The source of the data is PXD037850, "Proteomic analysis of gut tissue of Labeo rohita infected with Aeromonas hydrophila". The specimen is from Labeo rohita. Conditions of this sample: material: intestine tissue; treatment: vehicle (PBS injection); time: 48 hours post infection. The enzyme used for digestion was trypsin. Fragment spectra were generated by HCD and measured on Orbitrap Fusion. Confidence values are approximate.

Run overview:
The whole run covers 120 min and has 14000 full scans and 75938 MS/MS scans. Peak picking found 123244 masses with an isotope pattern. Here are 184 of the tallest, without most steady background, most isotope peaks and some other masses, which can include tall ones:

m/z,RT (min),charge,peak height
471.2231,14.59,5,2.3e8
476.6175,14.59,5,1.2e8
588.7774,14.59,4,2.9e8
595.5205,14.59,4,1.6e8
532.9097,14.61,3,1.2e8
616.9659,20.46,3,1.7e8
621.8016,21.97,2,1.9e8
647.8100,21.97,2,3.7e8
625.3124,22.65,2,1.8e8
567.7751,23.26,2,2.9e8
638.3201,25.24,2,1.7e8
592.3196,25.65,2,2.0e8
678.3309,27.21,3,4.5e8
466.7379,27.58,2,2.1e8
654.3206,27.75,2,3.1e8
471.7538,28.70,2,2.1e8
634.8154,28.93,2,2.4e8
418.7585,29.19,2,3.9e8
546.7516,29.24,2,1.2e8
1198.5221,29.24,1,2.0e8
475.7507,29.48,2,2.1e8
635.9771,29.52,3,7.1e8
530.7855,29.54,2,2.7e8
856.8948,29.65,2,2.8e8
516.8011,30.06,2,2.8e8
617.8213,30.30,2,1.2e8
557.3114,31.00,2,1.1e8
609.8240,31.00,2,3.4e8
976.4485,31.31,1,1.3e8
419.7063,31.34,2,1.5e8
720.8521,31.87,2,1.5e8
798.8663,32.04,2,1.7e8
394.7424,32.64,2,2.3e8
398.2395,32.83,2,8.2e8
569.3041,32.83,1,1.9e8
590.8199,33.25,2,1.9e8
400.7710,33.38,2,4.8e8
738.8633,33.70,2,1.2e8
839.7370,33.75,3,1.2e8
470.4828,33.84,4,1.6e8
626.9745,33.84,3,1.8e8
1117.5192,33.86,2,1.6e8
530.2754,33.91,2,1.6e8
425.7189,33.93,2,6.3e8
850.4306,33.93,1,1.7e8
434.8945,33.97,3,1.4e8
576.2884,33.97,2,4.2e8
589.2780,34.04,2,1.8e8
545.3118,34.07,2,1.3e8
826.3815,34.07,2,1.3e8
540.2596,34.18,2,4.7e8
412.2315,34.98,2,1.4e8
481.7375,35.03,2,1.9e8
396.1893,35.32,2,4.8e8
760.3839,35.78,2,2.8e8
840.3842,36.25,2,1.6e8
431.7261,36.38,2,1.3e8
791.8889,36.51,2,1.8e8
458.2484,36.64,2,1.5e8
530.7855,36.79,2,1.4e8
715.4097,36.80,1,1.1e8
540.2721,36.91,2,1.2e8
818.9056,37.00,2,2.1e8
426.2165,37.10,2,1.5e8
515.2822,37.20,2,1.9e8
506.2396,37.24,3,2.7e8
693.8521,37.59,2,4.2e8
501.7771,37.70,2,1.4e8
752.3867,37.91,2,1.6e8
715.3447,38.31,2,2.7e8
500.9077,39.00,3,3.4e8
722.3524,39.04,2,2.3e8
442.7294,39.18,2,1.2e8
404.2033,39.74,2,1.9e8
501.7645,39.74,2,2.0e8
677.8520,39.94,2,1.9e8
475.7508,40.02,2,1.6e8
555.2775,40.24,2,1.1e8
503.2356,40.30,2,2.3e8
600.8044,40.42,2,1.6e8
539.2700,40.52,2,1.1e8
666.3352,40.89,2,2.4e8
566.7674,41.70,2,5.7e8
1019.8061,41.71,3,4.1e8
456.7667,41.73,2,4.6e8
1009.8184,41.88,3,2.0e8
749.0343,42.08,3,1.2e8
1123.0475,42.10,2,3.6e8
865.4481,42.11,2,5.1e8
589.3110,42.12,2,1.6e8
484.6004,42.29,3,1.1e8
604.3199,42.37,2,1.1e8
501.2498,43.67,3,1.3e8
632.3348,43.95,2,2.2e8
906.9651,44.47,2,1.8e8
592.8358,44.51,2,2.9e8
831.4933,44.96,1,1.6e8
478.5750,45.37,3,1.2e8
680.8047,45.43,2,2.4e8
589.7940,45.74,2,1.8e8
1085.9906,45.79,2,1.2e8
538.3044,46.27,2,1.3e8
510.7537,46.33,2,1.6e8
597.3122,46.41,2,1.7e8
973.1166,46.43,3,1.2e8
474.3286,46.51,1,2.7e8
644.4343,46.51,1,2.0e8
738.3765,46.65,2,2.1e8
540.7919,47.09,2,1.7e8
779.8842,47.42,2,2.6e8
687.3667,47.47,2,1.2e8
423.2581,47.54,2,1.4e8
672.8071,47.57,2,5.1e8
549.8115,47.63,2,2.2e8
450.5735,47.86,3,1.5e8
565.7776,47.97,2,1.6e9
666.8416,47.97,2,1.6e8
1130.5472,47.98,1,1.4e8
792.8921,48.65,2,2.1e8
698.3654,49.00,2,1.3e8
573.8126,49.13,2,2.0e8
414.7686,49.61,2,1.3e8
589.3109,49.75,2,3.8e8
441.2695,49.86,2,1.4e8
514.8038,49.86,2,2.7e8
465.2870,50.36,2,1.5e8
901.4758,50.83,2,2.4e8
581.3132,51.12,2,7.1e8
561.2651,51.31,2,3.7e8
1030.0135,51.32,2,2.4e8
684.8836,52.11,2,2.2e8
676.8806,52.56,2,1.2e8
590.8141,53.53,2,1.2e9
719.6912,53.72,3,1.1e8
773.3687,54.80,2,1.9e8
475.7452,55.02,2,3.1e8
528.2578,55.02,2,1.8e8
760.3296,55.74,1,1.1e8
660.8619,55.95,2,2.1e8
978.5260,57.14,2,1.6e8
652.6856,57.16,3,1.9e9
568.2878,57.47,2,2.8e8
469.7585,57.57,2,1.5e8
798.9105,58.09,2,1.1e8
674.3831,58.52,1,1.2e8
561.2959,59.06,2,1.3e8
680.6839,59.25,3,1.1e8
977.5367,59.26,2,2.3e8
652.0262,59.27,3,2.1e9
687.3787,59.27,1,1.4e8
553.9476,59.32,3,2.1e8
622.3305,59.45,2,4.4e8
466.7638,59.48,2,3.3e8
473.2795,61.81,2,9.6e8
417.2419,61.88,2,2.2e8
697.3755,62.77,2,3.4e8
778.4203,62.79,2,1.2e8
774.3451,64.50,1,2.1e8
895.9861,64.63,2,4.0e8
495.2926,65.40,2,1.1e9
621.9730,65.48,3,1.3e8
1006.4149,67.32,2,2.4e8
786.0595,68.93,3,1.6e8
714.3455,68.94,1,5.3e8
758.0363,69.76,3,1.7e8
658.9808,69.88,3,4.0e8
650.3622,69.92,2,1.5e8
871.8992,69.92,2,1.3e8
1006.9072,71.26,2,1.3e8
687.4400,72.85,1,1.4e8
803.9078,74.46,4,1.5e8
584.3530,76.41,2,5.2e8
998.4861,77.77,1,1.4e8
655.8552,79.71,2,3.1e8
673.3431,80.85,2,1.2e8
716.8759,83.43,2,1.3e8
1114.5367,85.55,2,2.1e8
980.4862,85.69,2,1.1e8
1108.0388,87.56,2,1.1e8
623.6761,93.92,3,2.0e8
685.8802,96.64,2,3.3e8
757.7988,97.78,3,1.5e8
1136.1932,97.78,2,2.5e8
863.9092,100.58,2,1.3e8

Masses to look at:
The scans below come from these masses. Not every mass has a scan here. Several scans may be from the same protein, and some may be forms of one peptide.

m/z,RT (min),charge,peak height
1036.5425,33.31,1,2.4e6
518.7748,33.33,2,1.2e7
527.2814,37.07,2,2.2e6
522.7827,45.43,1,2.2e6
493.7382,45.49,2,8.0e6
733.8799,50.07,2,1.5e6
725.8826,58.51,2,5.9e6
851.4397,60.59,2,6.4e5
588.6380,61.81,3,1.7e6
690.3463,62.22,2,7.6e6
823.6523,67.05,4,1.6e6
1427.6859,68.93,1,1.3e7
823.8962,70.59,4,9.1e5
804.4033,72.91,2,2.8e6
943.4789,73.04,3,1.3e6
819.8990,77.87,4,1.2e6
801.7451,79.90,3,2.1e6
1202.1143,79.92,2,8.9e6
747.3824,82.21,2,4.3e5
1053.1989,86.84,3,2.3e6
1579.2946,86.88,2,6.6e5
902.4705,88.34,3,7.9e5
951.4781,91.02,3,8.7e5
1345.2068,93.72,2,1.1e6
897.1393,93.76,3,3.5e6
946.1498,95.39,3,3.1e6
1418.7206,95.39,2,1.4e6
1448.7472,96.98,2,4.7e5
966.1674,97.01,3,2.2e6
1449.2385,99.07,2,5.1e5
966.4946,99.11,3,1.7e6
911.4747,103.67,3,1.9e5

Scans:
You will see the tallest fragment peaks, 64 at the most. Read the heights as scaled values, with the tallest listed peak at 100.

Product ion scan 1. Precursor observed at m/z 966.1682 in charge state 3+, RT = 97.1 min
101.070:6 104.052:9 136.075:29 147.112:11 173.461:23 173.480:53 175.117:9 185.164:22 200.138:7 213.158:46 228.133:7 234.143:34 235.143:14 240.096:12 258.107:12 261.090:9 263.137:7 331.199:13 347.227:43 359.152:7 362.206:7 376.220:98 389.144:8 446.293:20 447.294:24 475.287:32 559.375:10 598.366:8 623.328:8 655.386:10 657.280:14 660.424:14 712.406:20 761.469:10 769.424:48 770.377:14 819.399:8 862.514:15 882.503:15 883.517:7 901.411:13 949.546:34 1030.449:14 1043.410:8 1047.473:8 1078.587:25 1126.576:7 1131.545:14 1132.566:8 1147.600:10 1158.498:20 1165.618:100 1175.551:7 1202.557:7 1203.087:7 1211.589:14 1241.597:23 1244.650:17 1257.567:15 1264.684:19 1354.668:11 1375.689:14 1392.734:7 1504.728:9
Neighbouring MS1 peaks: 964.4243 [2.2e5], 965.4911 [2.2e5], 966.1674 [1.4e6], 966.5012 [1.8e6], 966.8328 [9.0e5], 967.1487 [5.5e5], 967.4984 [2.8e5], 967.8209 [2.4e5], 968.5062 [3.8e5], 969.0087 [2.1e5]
Best hit: VLYVPTNGGTELMEQVSESTTTLVLSK (0.99)
Peak assignments: 1165.618: y11, 376.220: b3, 769.424: b7-H2O, 213.158: b2, 347.227: y3, 949.546: y9, 234.143: y2, 475.287: b4, 136.075: immonium Y, 1078.587: y10, 447.294: a4, 185.164: a2, 446.293: y4, 1264.684: y12, 1244.650: b12, 862.514: y8, 1375.689: b13, 235.143: int. YV-CO, 660.424: y6, 1131.545: b11, 1211.589: y23^2+, 240.096: int. EQ-H2O, 258.107: int. EQ, 147.112: y1, 1147.600: y11-H2O, 761.469: y7, 559.375: y5, 261.090: int. ME, 1504.728: b14, 104.052: immonium M, 389.144: int. MEQ, 1392.734: y13, 200.138: int. QV-CO, 1203.087: y23-NH3^2+, 263.137: int. YV, 228.133: int. QV, 101.070: immonium Q
Probably co-isolated: DSSQDEIGASAILGAQLDDELGGGPVQVR, charge 3, m/z 966.48; its peaks: 175.117: y1, 655.386: y6, 712.406: y7, 882.503: y9, 1126.576: y11, 1241.597: y12

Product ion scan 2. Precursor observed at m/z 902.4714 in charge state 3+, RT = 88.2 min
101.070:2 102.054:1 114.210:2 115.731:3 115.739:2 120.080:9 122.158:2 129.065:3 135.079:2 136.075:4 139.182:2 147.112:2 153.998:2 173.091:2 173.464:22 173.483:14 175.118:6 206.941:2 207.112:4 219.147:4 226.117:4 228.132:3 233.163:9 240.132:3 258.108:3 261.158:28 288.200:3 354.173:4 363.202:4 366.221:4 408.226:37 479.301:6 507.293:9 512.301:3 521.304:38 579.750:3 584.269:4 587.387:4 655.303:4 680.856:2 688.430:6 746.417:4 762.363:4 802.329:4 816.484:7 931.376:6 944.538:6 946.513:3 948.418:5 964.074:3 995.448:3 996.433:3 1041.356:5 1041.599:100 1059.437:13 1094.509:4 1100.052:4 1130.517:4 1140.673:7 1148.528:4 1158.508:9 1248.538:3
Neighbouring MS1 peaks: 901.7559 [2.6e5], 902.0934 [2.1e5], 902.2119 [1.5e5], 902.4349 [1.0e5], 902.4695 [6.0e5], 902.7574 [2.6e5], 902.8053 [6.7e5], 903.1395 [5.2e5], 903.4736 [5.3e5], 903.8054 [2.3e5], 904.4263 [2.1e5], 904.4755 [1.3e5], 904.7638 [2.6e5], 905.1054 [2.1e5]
Best hit: IFFVPAAGGTEAM(ox)EQVPGAQTSIVLR (0.90)
Peak assignments: 1041.599: y10, 521.304: y10^2+, 408.226: b3, 261.158: b2, 507.293: b4, 120.080: immonium F, 233.163: a2, 1140.673: y11, 816.484: y7, 479.301: a4, 944.538: y9, 688.430: y6, 175.118: y1, 587.387: y5, 1100.052: y22^2+, 354.173: int. PGAQ, 226.117: int. PGA, 746.417: b7, 240.132: int. PAA, 288.200: y2, 512.301: y10-H2O^2+, 258.108: int. EQ, 228.132: int. QV, 129.065: int. AG, 101.070: immonium Q, 102.054: immonium E

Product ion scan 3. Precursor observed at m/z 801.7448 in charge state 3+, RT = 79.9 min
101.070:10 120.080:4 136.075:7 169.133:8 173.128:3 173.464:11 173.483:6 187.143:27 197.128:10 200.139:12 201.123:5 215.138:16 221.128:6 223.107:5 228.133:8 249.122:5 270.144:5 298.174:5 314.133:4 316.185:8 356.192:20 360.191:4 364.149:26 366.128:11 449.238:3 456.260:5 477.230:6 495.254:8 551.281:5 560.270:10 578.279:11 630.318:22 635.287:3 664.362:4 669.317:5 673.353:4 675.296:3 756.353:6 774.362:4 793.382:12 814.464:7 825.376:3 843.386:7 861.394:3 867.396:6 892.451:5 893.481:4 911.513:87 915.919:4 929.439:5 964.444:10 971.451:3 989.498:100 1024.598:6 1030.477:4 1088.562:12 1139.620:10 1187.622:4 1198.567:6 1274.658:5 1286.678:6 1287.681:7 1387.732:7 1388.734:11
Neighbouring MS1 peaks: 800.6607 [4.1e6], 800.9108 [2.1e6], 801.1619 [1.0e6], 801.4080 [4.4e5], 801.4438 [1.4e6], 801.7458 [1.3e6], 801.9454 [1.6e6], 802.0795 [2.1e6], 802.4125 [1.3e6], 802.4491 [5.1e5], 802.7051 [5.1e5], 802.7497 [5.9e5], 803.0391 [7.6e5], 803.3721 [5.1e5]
Best hit: NLQPDTPYTVSVVPVYPATEGR (0.99)
Peak assignments: 989.498: y9, 630.318: y6, 356.192: b3, 200.139: a2, 1088.562: y10, 793.382: y7, 101.070: immonium Q, 495.254: y9^2+, 228.133: b2, 136.075: immonium Y, 1198.567: b11-H2O, 270.144: int. PAT, 223.107: y4-NH3^2+, 892.451: y8, 929.439: b8, 669.317: b6, 1274.658: y12, 1187.622: y11, 360.191: int. PVY, 314.133: int. PDT, 1030.477: b9, 675.296: int. PDTPYT

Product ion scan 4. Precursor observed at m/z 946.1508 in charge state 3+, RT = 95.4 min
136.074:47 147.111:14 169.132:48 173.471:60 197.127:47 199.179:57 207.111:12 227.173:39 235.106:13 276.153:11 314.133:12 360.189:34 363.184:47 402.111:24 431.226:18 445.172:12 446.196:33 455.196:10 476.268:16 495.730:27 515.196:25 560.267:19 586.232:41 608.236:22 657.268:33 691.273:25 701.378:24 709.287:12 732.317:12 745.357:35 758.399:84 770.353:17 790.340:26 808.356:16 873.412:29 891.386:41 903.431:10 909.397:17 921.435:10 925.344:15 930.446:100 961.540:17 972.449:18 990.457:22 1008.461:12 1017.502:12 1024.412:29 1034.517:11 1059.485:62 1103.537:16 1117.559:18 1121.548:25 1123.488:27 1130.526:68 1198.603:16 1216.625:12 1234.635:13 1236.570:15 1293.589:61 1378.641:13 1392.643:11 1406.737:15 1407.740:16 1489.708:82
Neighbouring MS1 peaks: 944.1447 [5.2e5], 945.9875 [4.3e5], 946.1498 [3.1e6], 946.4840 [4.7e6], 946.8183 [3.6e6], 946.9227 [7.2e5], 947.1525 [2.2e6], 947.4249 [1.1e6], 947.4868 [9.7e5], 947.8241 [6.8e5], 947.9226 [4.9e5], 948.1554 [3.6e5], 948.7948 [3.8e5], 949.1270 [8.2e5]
Best hit: LLPDTMYTVTVLPVYAEGDGPQLSEK (0.99)
Peak assignments: 930.446: y9, 758.399: y7, 1489.708: y14, 1130.526: y11, 1059.485: y10, 1293.589: y12, 199.179: a2, 169.132: int. PV-CO, 197.127: int. PV, 363.184: y3, 136.074: immonium Y, 227.173: b2, 745.357: y14^2+, 360.189: int. PVY, 701.378: y6, 608.236: int. PDTMY, 560.267: int. PVYAE, 431.226: int. PVYA, 1117.559: b10-H2O, 476.268: y4, 147.111: y1, 235.106: int. YA, 1234.635: b11, 445.172: int. PDTM, 314.133: int. PDT, 1216.625: b11-H2O, 207.111: int. YA-CO, 1034.517: b9, 276.153: y2, 1392.643: y13

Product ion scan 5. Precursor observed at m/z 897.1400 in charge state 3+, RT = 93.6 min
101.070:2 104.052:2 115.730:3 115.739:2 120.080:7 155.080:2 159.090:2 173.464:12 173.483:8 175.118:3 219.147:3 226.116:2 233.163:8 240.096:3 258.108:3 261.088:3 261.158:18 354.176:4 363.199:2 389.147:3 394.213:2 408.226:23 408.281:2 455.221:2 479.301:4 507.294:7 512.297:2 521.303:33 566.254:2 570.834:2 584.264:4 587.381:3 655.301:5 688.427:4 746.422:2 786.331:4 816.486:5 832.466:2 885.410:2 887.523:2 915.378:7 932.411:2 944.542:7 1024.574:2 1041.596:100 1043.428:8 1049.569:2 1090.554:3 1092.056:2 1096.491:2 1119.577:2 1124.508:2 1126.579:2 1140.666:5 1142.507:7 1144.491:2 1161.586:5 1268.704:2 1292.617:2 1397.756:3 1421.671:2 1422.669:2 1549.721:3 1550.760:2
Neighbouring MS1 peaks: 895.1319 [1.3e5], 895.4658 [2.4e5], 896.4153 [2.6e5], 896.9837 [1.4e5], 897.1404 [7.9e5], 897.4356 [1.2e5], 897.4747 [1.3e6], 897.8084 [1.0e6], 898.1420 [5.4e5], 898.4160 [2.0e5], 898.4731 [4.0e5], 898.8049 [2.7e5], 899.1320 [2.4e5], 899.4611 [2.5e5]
Against scan 2, the neutral mass is about 15.99 Da lighter. The peaks in common include that scan's y1, y5, y6, y7, y9, y10, y10^2+ and y11. Shifted by that mass, divided by the ion's charge: that scan's y22^2+ to 1092.056.
Best hit: IFFVPAAGGTEAMEQVPGAQTSIVLR (0.99)
Peak assignments: 1041.596: y10, 521.303: y10^2+, 408.226: b3, 261.158: b2, 233.163: a2, 944.542: y9, 507.294: b4, 120.080: immonium F, 816.486: y7, 1140.666: y11, 1161.586: b12, 688.427: y6, 479.301: a4, 354.176: int. PGAQ, 240.096: int. EQ-H2O, 389.147: int. MEQ, 175.118: y1, 1397.756: y13, 258.108: int. EQ, 261.088: int. ME, 1090.554: b11, 587.381: y5, 1549.721: b15, 746.422: b7, 1268.704: y12, 887.523: y8, 455.221: int. PGAQT, 1292.617: b13, 226.116: int. PGA, 1422.669: b14 iso1, 512.297: y10-H2O^2+, 101.070: immonium Q, 1092.056: y22^2+, 570.834: y11^2+, 394.213: int. FFV, 155.080: int. PG, 104.052: immonium M, 1421.671: b14, 1024.574: y10-NH3

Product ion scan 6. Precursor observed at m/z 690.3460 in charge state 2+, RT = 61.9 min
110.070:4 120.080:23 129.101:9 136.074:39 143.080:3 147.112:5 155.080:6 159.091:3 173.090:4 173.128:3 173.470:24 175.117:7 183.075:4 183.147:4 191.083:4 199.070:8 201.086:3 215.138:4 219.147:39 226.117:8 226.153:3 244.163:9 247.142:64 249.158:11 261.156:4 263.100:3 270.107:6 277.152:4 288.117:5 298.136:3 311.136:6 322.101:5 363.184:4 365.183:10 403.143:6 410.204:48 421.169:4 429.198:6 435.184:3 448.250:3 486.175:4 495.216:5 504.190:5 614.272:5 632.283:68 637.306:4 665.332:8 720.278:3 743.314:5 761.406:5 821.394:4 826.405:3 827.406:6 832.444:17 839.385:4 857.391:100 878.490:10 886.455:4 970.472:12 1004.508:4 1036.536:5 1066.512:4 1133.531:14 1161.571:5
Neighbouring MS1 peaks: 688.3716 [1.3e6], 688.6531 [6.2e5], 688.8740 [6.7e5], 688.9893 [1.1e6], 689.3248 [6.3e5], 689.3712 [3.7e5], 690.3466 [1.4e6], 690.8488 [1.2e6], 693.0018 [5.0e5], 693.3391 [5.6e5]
Best hit: VFYIPQPGDSEK (0.99)
Peak assignments: 857.391: y8, 632.283: y6, 247.142: b2, 410.204: b3, 219.147: a2, 136.074: immonium Y, 120.080: immonium F, 1133.531: y10, 970.472: y9, 249.158: int. YI-CO, 129.101: y1-H2O, 226.117: int. PQ, 429.198: y8^2+, 270.107: int. PGD, 155.080: int. PG, 311.136: int. FY, 743.314: y7-NH3, 147.112: y1, 495.216: int. PQPGD, 614.272: y6-H2O, 277.152: int. YI, 363.184: y3, 839.385: y8-H2O, 486.175: int. PGDSE

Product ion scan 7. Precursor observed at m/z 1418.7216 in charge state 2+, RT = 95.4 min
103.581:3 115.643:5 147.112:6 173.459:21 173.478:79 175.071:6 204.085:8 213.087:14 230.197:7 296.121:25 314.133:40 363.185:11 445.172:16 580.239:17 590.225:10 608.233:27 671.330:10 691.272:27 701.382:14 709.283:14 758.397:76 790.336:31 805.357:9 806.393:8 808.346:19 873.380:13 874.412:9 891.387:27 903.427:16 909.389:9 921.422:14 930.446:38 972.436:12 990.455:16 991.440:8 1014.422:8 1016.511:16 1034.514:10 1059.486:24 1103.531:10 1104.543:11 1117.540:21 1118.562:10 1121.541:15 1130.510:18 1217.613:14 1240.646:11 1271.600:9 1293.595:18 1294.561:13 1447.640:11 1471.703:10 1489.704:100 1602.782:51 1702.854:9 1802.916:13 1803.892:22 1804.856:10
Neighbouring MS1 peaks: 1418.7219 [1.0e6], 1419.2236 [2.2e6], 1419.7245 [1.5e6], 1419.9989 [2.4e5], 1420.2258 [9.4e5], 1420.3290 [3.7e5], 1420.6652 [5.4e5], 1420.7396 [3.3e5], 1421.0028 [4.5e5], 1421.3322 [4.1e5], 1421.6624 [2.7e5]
The same neutral mass as scan 4, in a different charge state and at about the same time. The peaks in common include scan 4's y1, y3, y6, y7, y9, y10, y12 and y14.
Best hit: LLPDTMYTVTVLPVYAEGDGPQLSEK (0.90)
Peak assignments: 1489.704: y14, 758.397: y7, 1602.782: y15, 314.133: int. PDT, 930.446: y9, 608.233: int. PDTMY, 296.121: int. PDT-H2O, 1059.486: y10, 1117.540: b10-H2O, 1293.595: y12, 445.172: int. PDTM, 1016.511: b9-H2O, 701.382: y6, 709.283: int. PDTMYT, 1802.916: y17, 363.185: y3, 671.330: b6, 1034.514: b9, 1471.703: y14-H2O, 147.112: y1

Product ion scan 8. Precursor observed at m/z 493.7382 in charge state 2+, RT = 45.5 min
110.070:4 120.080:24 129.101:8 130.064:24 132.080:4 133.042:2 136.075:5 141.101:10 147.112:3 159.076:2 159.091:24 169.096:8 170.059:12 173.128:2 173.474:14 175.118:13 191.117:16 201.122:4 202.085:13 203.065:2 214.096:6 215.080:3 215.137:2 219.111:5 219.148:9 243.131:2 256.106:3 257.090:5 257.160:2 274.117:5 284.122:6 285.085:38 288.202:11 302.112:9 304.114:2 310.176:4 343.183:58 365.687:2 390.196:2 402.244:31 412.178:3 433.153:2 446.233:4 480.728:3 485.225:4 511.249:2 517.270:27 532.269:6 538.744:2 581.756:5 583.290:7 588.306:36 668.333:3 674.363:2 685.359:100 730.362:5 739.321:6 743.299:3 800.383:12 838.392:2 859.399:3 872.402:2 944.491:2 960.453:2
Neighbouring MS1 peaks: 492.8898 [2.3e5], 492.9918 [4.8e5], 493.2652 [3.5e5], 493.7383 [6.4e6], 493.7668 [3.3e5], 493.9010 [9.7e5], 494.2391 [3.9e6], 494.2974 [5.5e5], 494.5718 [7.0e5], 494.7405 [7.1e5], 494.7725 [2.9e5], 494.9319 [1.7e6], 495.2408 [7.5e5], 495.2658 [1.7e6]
Best hit: WDPADGAVR (0.99)
Peak assignments: 685.359: y7, 343.183: y7^2+, 588.306: y6, 402.244: y4, 517.270: y5, 159.091: immonium W, 175.118: y1, 800.383: y8, 141.101: int. PA-CO, 302.112: b2, 169.096: int. PA, 284.122: int. DPA, 274.117: a2, 485.225: parent-NH3^2+, 412.178: int. PADGA, 668.333: y7-NH3, 511.249: int. PADGAV, 257.160: y2-NH3

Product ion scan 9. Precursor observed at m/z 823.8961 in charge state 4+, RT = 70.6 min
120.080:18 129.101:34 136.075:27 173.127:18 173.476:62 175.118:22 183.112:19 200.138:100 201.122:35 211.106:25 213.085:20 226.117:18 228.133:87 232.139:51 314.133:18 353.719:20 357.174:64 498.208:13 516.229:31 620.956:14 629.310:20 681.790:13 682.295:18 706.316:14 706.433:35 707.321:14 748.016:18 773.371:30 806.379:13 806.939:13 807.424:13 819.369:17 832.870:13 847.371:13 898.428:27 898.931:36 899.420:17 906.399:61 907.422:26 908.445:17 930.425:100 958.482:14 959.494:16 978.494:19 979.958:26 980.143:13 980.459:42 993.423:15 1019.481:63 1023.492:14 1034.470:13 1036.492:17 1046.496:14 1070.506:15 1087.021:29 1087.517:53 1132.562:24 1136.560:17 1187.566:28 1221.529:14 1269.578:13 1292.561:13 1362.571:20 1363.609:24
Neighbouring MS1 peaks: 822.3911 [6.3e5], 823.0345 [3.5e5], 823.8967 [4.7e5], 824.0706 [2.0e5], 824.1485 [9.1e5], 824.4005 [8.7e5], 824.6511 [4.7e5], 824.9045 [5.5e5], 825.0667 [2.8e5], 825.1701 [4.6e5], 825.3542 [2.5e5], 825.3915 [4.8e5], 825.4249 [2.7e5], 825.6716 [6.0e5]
Best hit: NLEPDTSYTVTLVPVYHEM(ox)EGKPLSEN(deam)GR (0.80) or NLEPDTSYTVTLVP(ox)VYHEMEGKPLSEN(deam)GR (0.05)
Peak assignments for the leading candidate: 930.425: y16^2+, 200.138: a2, 228.133: b2, 357.174: b3, 1087.517: y10, 232.139: y2, 980.459: y17^2+ iso1, 898.931: y16-CH4SO^2+ iso1, 201.122: int. TV, 773.371: y7, 1087.021: y19^2+, 898.428: y16-CH4SO^2+, 136.075: immonium Y, 979.958: y17^2+, 211.106: b2-NH3, 1363.609: y12, 175.118: y1, 213.085: int. PD, 183.112: int. TV-H2O, 314.133: int. PDT, 173.127: int. TV-CO, 1136.560: y20^2+, 1036.492: y18^2+, 1070.506: y10-NH3, 958.482: y9

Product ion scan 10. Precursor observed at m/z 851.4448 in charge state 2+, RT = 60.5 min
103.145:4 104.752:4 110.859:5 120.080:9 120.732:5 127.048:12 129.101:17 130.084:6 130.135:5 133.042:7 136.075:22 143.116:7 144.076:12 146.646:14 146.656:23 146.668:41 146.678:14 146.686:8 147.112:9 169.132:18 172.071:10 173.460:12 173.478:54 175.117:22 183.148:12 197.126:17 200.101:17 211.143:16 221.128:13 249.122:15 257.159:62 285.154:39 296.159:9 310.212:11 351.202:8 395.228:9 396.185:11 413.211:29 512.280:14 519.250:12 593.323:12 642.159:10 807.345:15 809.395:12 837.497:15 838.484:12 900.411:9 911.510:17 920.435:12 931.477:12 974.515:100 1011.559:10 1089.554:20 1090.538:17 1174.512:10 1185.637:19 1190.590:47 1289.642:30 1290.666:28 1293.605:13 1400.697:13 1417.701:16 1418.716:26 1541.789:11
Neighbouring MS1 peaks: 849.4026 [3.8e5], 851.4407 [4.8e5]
Best hit: (cam)-NLQVTDPTSSTLNVR (0.85)
Peak assignments: 974.515: y9, 257.159: a2, 1190.590: y11, 285.154: b2, 1289.642: y12, 413.211: b3, 1418.716: y13 iso1, 175.117: y1, 1089.554: y10, 1417.701: y13, 512.280: b4, 1400.697: y13-NH3, 144.076: a1, 396.185: b3-NH3, 172.071: b1

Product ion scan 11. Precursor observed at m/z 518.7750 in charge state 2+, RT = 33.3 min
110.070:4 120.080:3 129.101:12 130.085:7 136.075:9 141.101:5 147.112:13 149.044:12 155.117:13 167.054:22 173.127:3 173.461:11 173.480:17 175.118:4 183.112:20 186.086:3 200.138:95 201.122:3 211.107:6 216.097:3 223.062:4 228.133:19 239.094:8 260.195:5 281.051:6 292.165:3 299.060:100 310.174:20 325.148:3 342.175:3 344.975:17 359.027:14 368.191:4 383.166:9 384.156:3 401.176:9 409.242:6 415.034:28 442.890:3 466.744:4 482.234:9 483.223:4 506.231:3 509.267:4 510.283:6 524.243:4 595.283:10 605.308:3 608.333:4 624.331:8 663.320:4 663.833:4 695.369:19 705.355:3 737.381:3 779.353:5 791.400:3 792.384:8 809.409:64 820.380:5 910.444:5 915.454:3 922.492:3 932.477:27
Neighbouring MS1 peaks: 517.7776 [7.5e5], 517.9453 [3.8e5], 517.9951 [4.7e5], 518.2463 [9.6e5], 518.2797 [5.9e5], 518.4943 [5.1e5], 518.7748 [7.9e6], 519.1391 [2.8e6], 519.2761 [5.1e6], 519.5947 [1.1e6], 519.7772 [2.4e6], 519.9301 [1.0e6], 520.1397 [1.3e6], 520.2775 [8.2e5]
Best hit: NLNANTVYK (0.99)
Peak assignments: 200.138: a2, 809.409: y7, 310.174: y2, 695.369: y6, 228.133: b2, 147.112: y1, 129.101: y1-H2O, 136.075: immonium Y, 401.176: int. NANT, 624.331: y5, 792.384: y7-NH3, 130.085: y1-NH3, 409.242: y3, 211.107: b2-NH3, 325.148: b3-NH3, 922.492: y8, 791.400: y7-H2O, 292.165: y2-H2O, 342.175: b3

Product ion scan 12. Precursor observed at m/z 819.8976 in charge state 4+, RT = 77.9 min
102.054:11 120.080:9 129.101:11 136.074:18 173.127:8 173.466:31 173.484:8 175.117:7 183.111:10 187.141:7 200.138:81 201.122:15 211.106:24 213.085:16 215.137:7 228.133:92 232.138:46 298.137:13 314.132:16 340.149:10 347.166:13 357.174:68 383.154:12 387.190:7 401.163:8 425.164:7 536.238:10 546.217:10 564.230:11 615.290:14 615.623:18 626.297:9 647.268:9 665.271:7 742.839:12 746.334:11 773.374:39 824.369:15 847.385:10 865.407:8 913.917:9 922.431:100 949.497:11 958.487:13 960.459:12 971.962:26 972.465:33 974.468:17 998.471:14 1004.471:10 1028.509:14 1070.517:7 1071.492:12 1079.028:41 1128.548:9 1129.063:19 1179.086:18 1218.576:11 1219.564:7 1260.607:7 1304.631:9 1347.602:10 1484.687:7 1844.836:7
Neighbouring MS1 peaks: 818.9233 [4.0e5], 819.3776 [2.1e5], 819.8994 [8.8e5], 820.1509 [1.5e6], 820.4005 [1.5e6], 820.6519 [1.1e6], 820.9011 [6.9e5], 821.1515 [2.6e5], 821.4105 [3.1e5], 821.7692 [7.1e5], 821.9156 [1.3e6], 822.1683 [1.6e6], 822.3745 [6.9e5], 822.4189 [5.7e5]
Best hit: NLEPDTSYTVTLVPVYHEMEGKPLSEN(deam)GR (0.99)
Peak assignments: 922.431: y16^2+, 228.133: b2, 200.138: a2, 357.174: b3, 232.138: y2, 1079.028: y19^2+, 773.374: y7, 972.465: y17^2+ iso1, 971.962: y17^2+, 211.106: b2-NH3, 1179.086: y21^2+, 136.074: immonium Y, 615.623: y16^3+ iso1, 314.132: int. PDT, 213.085: int. PD, 201.122: int. TV, 824.369: y14^2+, 1028.509: y18^2+, 615.290: y16^3+, 958.487: y9, 347.166: y3, 742.839: y13^2+, 1218.576: y11, 564.230: int. PDTSY, 102.054: immonium E, 183.111: int. TV-H2O, 546.217: y5-NH3, 1347.602: y12, 340.149: b3-NH3, 913.917: y16-NH3^2+, 401.163: int. PDTS, 173.127: int. TV-CO, 175.117: y1, 187.141: int. TL-CO, 215.137: int. TL, 387.190: y7^2+, 665.271: int. PDTSYT, 1260.607: y22^2+

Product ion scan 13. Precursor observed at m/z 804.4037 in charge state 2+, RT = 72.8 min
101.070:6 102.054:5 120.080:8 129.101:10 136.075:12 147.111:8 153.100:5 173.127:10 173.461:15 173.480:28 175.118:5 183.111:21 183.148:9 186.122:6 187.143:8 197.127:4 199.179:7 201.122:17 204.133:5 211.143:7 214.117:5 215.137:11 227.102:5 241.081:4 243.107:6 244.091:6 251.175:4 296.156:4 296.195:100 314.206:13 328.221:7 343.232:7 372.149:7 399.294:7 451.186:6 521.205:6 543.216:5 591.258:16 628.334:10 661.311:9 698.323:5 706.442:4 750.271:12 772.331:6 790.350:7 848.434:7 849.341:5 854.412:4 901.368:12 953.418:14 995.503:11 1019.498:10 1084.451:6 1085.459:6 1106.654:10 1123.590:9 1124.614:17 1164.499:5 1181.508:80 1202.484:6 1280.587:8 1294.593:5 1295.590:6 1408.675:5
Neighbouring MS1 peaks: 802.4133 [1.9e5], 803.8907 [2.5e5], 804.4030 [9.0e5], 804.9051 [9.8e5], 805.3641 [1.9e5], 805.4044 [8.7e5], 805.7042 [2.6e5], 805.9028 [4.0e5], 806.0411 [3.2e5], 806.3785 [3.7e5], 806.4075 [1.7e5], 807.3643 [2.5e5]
Best hit: VTLLPMYENDVEGK (0.99)
Peak assignments: 296.195: b3-H2O, 1181.508: y10, 183.111: b2-H2O, 201.122: b2, 591.258: y10^2+, 953.418: y8, 314.206: b3, 750.271: int. PMYEND, 136.075: immonium Y, 215.137: int. TL, 129.101: y1-H2O, 173.127: a2, 183.148: int. LP-CO, 661.311: y6, 187.143: int. TL-CO, 147.111: y1, 211.143: int. LP, 328.221: int. TLL, 790.350: y7, 1085.459: y9 iso1, 186.122: y2-H2O, 1295.590: y11 iso1, 521.205: int. PMYE, 772.331: y7-H2O, 244.091: int. EN, 1084.451: y9, 204.133: y2, 1294.593: y11, 102.054: immonium E, 197.127: int. TL-H2O

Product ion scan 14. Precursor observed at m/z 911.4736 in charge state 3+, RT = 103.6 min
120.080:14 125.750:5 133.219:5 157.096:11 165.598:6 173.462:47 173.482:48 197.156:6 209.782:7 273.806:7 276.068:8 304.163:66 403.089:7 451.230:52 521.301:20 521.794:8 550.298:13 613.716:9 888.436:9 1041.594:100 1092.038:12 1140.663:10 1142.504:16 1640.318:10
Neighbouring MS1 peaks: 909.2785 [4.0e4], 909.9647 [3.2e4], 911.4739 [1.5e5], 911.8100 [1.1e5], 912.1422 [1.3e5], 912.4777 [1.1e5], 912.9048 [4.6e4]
Best hit: (carb)-IFFVPAAGGTEAMEQVPGAQTSIVLR (0.40)
Peak assignments: 1041.594: y10, 304.163: b2, 451.230: b3, 521.301: y10^2+, 120.080: immonium F, 550.298: b4, 157.096: b1, 1140.663: y11

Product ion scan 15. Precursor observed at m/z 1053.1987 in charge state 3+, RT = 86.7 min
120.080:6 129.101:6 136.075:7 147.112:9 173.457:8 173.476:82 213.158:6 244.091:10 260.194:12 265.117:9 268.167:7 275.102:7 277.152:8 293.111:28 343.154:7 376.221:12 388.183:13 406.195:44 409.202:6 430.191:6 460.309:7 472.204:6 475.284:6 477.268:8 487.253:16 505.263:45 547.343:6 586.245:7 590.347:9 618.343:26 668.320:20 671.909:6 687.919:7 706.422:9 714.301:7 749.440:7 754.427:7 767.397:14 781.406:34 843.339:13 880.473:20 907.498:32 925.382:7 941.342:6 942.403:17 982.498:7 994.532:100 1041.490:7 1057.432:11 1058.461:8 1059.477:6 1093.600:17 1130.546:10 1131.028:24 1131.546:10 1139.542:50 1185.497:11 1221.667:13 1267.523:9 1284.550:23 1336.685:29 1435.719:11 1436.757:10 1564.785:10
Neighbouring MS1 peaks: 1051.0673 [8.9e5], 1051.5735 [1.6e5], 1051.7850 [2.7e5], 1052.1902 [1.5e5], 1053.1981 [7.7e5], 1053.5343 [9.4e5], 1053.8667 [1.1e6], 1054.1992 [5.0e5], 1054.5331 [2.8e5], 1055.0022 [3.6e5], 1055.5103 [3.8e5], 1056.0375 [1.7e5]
Best hit: EYIVIYVPTGSENQEVDQVSGTTTSTVLK (0.99)
Peak assignments: 994.532: y10, 1139.542: y22^2+, 505.263: b4, 406.195: b3, 781.406: b6, 907.498: y9, 1336.685: y13, 293.111: b2, 618.343: b5, 1131.028: y22-NH3^2+, 880.473: b7, 1093.600: y11, 487.253: b4-H2O, 388.183: b3-H2O, 1221.667: y12, 376.221: int. YIV, 260.194: y2, 1564.785: y15, 1130.546: y22-H2O^2+, 244.091: int. EN, 147.112: y1, 265.117: a2, 590.347: a5, 477.268: a4, 277.152: int. YI, 275.102: b2-H2O, 749.440: y7, 586.245: int. PTGSEN, 136.075: immonium Y, 460.309: y4, 547.343: y5, 430.191: int. DQVS, 129.101: y1-H2O, 213.158: int. IV, 475.284: int. VIYV

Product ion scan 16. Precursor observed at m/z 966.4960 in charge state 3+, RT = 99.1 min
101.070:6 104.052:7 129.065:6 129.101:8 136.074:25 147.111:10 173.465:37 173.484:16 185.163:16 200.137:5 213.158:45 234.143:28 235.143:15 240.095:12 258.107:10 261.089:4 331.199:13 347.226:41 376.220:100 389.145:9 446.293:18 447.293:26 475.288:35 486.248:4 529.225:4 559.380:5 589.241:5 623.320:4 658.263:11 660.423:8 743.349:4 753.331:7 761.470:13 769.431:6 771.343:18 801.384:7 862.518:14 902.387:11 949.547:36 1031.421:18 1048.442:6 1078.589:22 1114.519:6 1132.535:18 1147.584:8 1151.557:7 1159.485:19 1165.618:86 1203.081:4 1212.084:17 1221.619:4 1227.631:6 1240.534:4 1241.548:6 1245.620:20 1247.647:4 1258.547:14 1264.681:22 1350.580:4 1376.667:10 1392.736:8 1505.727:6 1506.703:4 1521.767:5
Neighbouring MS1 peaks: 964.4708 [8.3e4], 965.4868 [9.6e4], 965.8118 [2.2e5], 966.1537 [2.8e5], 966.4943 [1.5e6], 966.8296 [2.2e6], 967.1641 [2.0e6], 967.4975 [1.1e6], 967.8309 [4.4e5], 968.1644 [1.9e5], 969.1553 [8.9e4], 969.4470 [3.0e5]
Compared with scan 1, the neutral mass is about 0.98 Da heavier. Shared peaks include scan 1's y6, y7, y8, y9, y10, y11, y12 and y13. Moved by the same mass, divided by the ion's charge: that scan's b11 to 1132.535, b12 to 1245.620, b13 to 1376.667, y23^2+ to 1212.084.
Best hit: VLYVPTN(deam)GGTELMEQVSESTTTLVLSK (0.90)
Peak assignments: 376.220: b3, 1165.618: y11, 213.158: b2, 347.226: y3, 949.547: y9, 475.288: b4, 234.143: y2, 447.293: a4, 136.074: immonium Y, 1264.681: y12, 1078.589: y10, 1245.620: b12, 1132.535: b11, 446.293: y4, 1212.084: y23^2+, 185.163: a2, 862.518: y8, 761.470: y7, 240.095: int. EQ-H2O, 1376.667: b13, 258.107: int. EQ, 147.111: y1, 389.145: int. MEQ, 1392.736: y13, 660.423: y6, 129.101: y1-H2O, 104.052: immonium M, 101.070: immonium Q, 559.380: y5, 1203.081: y23-H2O^2+, 261.089: int. ME

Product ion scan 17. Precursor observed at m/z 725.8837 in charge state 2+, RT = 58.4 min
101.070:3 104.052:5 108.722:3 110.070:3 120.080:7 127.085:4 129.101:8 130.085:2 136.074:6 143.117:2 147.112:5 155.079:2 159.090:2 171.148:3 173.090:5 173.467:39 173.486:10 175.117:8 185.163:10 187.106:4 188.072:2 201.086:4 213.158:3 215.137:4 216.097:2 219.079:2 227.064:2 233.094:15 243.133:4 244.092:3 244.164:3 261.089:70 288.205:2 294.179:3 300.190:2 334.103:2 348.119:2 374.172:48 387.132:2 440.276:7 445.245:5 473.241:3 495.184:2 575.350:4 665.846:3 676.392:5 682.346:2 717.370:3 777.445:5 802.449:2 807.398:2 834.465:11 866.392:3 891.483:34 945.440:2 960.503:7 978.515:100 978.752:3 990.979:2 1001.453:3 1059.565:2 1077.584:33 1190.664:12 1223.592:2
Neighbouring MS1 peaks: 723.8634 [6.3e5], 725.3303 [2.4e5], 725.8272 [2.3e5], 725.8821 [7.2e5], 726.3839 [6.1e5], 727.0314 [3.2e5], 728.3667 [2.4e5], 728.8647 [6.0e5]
Best hit: MELVSGGTTSTVLR (0.99)
Peak assignments: 978.515: y10, 261.089: b2, 374.172: b3, 891.483: y9, 1077.584: y11, 233.094: a2, 1190.664: y12, 834.465: y8, 185.163: int. LV-CO, 175.117: y1, 960.503: y10-H2O, 104.052: immonium M, 676.392: y6, 445.245: a4, 777.445: y7, 187.106: int. VS, 243.133: int. EL, 575.350: y5, 215.137: int. EL-CO, 473.241: b4, 213.158: int. LV, 717.370: parent-NH3^2+, 300.190: int. LVS, 1059.565: y11-H2O, 945.440: b10-H2O, 288.205: y2, 216.097: int. GGT

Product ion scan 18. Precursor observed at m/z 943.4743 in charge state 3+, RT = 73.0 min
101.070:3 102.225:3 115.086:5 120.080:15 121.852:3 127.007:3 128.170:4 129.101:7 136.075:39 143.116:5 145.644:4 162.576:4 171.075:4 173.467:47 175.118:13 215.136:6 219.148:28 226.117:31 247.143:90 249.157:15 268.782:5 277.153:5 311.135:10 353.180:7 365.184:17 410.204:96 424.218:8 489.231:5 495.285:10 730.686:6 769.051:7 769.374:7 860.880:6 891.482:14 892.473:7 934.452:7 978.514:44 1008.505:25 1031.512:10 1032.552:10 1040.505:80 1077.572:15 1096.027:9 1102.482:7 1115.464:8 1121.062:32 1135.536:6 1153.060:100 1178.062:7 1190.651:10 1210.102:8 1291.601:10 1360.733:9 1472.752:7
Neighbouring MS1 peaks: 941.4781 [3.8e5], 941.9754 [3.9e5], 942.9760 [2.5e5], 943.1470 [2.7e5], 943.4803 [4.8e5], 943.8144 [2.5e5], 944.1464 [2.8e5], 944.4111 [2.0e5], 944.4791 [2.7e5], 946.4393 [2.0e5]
Best hit: VFYIPQP(ox)GDSEKMELVSGGTTSTVLR picked at isotope +1 (0.70) or VFYIPQPGDSEKM(ox)ELVSGGTTSTVLR picked at isotope +1 (0.15)
Peak assignments for the leading candidate: 1153.060: y22^2+, 410.204: b3, 247.143: b2, 1040.505: y20^2+, 978.514: y10, 136.075: immonium Y, 226.117: int. PQ, 219.148: a2, 249.157: int. YI-CO, 1077.572: y11, 120.080: immonium F, 891.482: y9, 175.118: y1, 311.135: int. FY, 1096.027: y21-NH3^2+, 424.218: int. FYI, 277.153: int. YI, 171.075: int. P(ox)G, 101.070: immonium Q

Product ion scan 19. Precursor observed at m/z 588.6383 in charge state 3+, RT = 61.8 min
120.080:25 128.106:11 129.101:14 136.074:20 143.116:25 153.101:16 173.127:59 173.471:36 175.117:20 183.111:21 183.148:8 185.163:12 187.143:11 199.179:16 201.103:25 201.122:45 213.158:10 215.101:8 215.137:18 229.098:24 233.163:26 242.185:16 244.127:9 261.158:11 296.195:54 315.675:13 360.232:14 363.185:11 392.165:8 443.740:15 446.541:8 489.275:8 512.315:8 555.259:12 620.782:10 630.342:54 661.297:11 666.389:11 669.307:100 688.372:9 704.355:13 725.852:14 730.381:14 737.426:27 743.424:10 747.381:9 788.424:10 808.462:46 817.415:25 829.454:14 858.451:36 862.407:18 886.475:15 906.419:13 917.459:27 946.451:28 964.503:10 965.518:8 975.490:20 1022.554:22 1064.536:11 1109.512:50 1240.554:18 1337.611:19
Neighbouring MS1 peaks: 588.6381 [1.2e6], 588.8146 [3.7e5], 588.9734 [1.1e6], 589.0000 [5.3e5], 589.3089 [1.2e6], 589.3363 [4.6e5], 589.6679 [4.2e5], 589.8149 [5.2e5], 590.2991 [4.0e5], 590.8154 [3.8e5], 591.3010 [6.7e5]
Against scan 13, the neutral mass is about 156.10 Da heavier. Shared peaks include scan 13's b2. Moved by the same mass: that scan's y2 to 360.232 (y3 here), y6 to 817.415 (y7 here), y7 to 946.451 (y8 here), y8 to 1109.512 (y9 here), y9 to 1240.554 (y10 here).
Best hit: VTLLPMYENDVEGKR (0.99)
Peak assignments: 669.307: y11^2+, 173.127: a2, 296.195: b3-H2O, 1109.512: y9, 201.122: b2, 946.451: y8, 817.415: y7, 183.111: b2-H2O, 175.117: y1, 136.074: immonium Y, 1337.611: y11, 1240.554: y10, 725.852: y12^2+, 360.232: y3, 555.259: y9^2+, 620.782: y10^2+, 489.275: y4
Probably co-isolated: KGVNLPGAAVDLPAVSEK, charge 3, m/z 589.00; its peaks: 363.185: y3, 512.315: b5, 630.342: y6, 666.389: b7, 737.426: b8, 743.424: y7, 808.462: b9, 858.451: y8, 1022.554: b11

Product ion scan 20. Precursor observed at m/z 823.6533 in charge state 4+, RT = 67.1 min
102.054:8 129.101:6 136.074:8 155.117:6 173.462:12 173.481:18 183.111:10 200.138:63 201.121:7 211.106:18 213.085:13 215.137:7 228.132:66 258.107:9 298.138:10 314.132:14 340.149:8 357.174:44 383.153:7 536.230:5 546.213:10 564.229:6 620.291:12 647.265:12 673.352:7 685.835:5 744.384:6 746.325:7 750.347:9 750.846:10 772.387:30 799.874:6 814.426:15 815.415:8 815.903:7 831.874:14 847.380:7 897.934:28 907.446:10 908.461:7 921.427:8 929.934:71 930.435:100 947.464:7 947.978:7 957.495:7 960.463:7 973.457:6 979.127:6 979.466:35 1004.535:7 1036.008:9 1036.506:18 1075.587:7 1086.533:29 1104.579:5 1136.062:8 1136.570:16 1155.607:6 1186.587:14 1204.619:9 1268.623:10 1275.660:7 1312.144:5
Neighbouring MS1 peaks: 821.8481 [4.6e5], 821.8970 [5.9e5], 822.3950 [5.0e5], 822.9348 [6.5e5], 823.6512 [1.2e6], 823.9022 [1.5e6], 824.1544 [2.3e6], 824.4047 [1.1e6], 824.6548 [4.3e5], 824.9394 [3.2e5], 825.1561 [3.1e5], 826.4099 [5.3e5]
Relative to scan 12, this peptide measures about 15.02 Da heavier. The peaks in common include that scan's b2 and b3. Moved by the same mass, divided by the ion's charge: scan 12's y13^2+ to 750.347, y14^2+ to 831.874, y16^2+ to 929.934, y16^3+ to 620.291, y17^2+ to 979.466.
Best hit: NLEPDTSYTVTLVPVYHEM(ox)EGKPLSENGR (0.90)
Peak assignments: 930.435: y16^2+ iso1, 929.934: y16^2+, 228.132: b2, 200.138: a2, 357.174: b3, 979.466: y17^2+, 772.387: y7, 1086.533: y10, 897.934: y16-CH4SO^2+, 211.106: b2-NH3, 1036.506: y18^2+ iso1, 1136.570: y20^2+ iso1, 314.132: int. PDT, 1186.587: y21^2+, 831.874: y14^2+, 213.085: int. PD, 620.291: y16^3+, 183.111: int. TV-H2O, 750.846: y13^2+ iso1, 750.347: y13^2+, 1036.008: y18^2+, 340.149: b3-NH3, 136.074: immonium Y, 1136.062: y20^2+, 102.054: immonium E, 921.427: y16-NH3^2+, 215.137: int. TL, 957.495: y9, 947.464: y17-CH4SO^2+, 201.121: int. TV, 979.127: y26^3+, 564.229: int. PDTSY, 799.874: y14-CH4SO^2+

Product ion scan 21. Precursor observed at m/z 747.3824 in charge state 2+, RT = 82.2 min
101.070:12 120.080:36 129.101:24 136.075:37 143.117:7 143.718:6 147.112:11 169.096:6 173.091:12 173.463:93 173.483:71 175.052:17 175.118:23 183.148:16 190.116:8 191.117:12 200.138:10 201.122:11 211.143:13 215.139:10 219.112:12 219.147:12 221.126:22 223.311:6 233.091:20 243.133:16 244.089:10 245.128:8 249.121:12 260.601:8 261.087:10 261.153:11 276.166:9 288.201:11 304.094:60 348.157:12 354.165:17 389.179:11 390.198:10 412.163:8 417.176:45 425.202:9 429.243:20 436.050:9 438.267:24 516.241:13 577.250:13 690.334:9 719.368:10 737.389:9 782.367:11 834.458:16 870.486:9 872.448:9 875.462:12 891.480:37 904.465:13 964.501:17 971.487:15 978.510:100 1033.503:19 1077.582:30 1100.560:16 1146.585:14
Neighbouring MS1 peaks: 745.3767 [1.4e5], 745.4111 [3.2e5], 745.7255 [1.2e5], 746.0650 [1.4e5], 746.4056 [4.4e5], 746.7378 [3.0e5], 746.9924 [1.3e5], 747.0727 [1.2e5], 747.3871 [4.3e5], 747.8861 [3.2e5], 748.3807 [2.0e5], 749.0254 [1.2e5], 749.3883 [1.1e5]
Relative to scan 17, the neutral mass is about 43.00 Da heavier. The peaks in common include scan 17's y1, y2, y8, y9, y10 and y11. Shifted by that mass: that scan's b2 to 304.094, b3 to 417.176, b4 to 516.241.
Best hit: (carb)-MELVSGGTTSTVLR (0.90)
Peak assignments: 978.510: y10, 304.094: b2, 417.176: b3, 891.480: y9, 1077.582: y11, 175.118: y1, 175.052: b1, 834.458: y8, 516.241: b4, 288.201: y2, 389.179: a3

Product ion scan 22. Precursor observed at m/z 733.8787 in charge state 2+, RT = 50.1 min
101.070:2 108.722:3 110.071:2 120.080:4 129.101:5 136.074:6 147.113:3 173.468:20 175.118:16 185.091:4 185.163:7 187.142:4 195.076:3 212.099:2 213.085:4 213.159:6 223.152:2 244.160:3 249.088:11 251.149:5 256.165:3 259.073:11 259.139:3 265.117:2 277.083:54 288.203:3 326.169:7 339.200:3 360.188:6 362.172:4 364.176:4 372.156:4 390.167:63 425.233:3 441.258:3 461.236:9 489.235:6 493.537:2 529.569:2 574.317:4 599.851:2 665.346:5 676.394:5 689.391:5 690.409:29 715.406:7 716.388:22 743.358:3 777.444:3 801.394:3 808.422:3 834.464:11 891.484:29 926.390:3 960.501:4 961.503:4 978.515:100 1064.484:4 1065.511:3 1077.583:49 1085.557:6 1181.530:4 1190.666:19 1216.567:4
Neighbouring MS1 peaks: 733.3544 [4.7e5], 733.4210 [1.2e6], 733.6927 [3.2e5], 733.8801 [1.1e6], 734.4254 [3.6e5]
Relative to scan 17, this peptide measures about 15.99 Da heavier. Shared peaks include that scan's y2, y6, y7, y8, y9, y10, y11 and y12. Shifted by that mass: scan 17's b2 to 277.083, b3 to 390.167, b4 to 489.235.
Best hit: M(ox)ELVSGGTTSTVLR (0.99)
Peak assignments: 978.515: y10, 390.167: b3, 277.083: b2, 1077.583: y11, 891.484: y9, 1190.666: y12, 175.118: y1, 249.088: a2, 259.073: b2-H2O, 834.464: y8, 185.163: int. LV-CO, 326.169: b3-CH4SO, 489.235: b4, 213.159: int. LV, 676.394: y6, 362.172: a3, 372.156: b3-H2O, 961.503: y10-H2O iso1, 213.085: b2-CH4SO, 960.501: y10-H2O, 777.444: y7, 288.203: y2

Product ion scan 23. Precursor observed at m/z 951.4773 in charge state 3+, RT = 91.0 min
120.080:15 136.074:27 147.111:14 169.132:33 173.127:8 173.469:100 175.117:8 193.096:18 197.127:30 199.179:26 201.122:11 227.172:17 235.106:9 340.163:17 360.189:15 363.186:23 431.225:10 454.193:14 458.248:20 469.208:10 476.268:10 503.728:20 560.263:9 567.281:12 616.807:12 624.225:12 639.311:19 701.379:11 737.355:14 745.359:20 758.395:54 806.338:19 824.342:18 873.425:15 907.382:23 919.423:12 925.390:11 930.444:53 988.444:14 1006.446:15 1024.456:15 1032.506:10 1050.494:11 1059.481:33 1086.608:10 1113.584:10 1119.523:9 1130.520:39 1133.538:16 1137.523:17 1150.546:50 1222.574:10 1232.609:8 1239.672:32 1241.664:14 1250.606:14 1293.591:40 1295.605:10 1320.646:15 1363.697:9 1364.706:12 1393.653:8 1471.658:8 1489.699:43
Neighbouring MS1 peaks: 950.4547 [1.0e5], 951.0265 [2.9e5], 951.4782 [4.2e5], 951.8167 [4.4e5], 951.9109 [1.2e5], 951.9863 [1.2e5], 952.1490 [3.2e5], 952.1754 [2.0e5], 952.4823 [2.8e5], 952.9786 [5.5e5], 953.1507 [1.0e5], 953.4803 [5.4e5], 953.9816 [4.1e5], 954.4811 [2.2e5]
Against scan 4, this peptide measures about 15.98 Da heavier. The peaks in common include scan 4's y6, y7, y9, y10, y11, y12, y14 and y14^2+. Shifted by that mass: that scan's b9 to 1050.494, b11 to 1250.606.
Best hit: LLPDTM(ox)YTVTVLPVYAEGDGPQLSEK (0.90)
Peak assignments: 758.395: y7, 930.444: y9, 1489.699: y14, 1293.591: y12, 1130.520: y11, 1059.481: y10, 136.074: immonium Y, 199.179: a2, 363.186: y3, 745.359: y14^2+, 458.248: y4-H2O, 227.172: b2, 1133.538: b10-H2O, 873.425: y8, 360.189: int. PVY, 1250.606: b11, 147.111: y1, 624.225: int. PDTM(ox)Y, 1364.706: b12 iso1, 1050.494: b9, 701.379: y6, 476.268: y4, 431.225: int. PVYA, 1032.506: b9-H2O, 1363.697: b12, 560.263: int. PVYAE, 1232.609: b11-H2O

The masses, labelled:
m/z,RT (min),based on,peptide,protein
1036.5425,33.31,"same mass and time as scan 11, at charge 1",NLNANTVYK,Collagen alpha-1(XII) chain (A0A498NK49)
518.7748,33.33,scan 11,NLNANTVYK,Collagen alpha-1(XII) chain (A0A498NK49)
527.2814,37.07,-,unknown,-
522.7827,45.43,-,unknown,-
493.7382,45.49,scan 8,WDPADGAVR,Collagen alpha-1(XII) chain (A0A498NK49)
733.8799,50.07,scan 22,M(ox)ELVSGGTTSTVLR,Collagen alpha-1(XII) chain (A0A498NK49)
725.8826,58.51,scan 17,MELVSGGTTSTVLR,Collagen alpha-1(XII) chain (A0A498NK49)
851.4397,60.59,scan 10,(cam)-NLQVTDPTSSTLNVR,Collagen alpha-1(XII) chain (A0A498NK49)
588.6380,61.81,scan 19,VTLLPMYENDVEGKR,Collagen alpha-1(XII) chain (A0A498NK49)
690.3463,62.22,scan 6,VFYIPQPGDSEK,Collagen alpha-1(XII) chain (A0A498NK49)
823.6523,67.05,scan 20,NLEPDTSYTVTLVPVYHEM(ox)EGKPLSENGR,Collagen alpha-1(XII) chain (A0A498NK49)
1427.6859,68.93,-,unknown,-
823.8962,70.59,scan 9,NLEPDTSYTVTLVPVYHEM(ox)EGKPLSEN(deam)GR (site uncertain),Collagen alpha-1(XII) chain (A0A498NK49)
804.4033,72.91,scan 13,VTLLPMYENDVEGK,Collagen alpha-1(XII) chain (A0A498NK49)
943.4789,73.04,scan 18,VFYIPQP(ox)GDSEKMELVSGGTTSTVLR picked at isotope +1 (site uncertain),Collagen alpha-1(XII) chain (A0A498NK49)
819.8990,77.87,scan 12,NLEPDTSYTVTLVPVYHEMEGKPLSEN(deam)GR,Collagen alpha-1(XII) chain (A0A498NK49)
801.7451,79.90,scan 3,NLQPDTPYTVSVVPVYPATEGR,Collagen alpha-1(XII) chain (A0A498NK49)
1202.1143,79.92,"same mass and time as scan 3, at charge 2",NLQPDTPYTVSVVPVYPATEGR,Collagen alpha-1(XII) chain (A0A498NK49)
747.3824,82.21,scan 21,(carb)-MELVSGGTTSTVLR,Collagen alpha-1(XII) chain (A0A498NK49)
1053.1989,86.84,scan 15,EYIVIYVPTGSENQEVDQVSGTTTSTVLK,Collagen alpha-1(XII) chain (A0A498NK49)
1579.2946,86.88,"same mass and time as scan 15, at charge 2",EYIVIYVPTGSENQEVDQVSGTTTSTVLK,Collagen alpha-1(XII) chain (A0A498NK49)
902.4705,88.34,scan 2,IFFVPAAGGTEAM(ox)EQVPGAQTSIVLR,Collagen alpha-1(XII) chain (A0A498NK49)
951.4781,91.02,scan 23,LLPDTM(ox)YTVTVLPVYAEGDGPQLSEK,Collagen alpha-1(XII) chain (A0A498NK49)
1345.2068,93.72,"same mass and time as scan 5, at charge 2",IFFVPAAGGTEAMEQVPGAQTSIVLR,Collagen alpha-1(XII) chain (A0A498NK49)
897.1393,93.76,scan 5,IFFVPAAGGTEAMEQVPGAQTSIVLR,Collagen alpha-1(XII) chain (A0A498NK49)
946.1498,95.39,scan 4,LLPDTMYTVTVLPVYAEGDGPQLSEK,Collagen alpha-1(XII) chain (A0A498NK49)
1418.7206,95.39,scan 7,LLPDTMYTVTVLPVYAEGDGPQLSEK,Collagen alpha-1(XII) chain (A0A498NK49)
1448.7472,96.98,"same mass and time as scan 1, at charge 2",VLYVPTNGGTELMEQVSESTTTLVLSK,Collagen alpha-1(XII) chain (A0A498NK49)
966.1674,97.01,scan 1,VLYVPTNGGTELMEQVSESTTTLVLSK,Collagen alpha-1(XII) chain (A0A498NK49)
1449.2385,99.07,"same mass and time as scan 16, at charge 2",VLYVPTN(deam)GGTELMEQVSESTTTLVLSK,Collagen alpha-1(XII) chain (A0A498NK49)
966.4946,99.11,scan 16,VLYVPTN(deam)GGTELMEQVSESTTTLVLSK,Collagen alpha-1(XII) chain (A0A498NK49)
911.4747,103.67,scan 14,(carb)-IFFVPAAGGTEAMEQVPGAQTSIVLR (only a guess),"Collagen alpha-1(XII) chain (A0A498NK49), if the peptide is right"

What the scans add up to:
- Scans 1, 2, 3, 4, 5, 6, 7, 8, 9, 10, 11, 12, 13, 15, 16, 17, 18, 19, 20, 21, 22 and 23: 14 peptides of Collagen alpha-1(XII) chain (ROHU_016329, A0A498NK49). These scans cover residues 2967-2975, 2979-3026, 3069-3121, 3156-3213, 3222-3236 and 3249-3298 of its 4626 residues. Scan 14 may belong here too.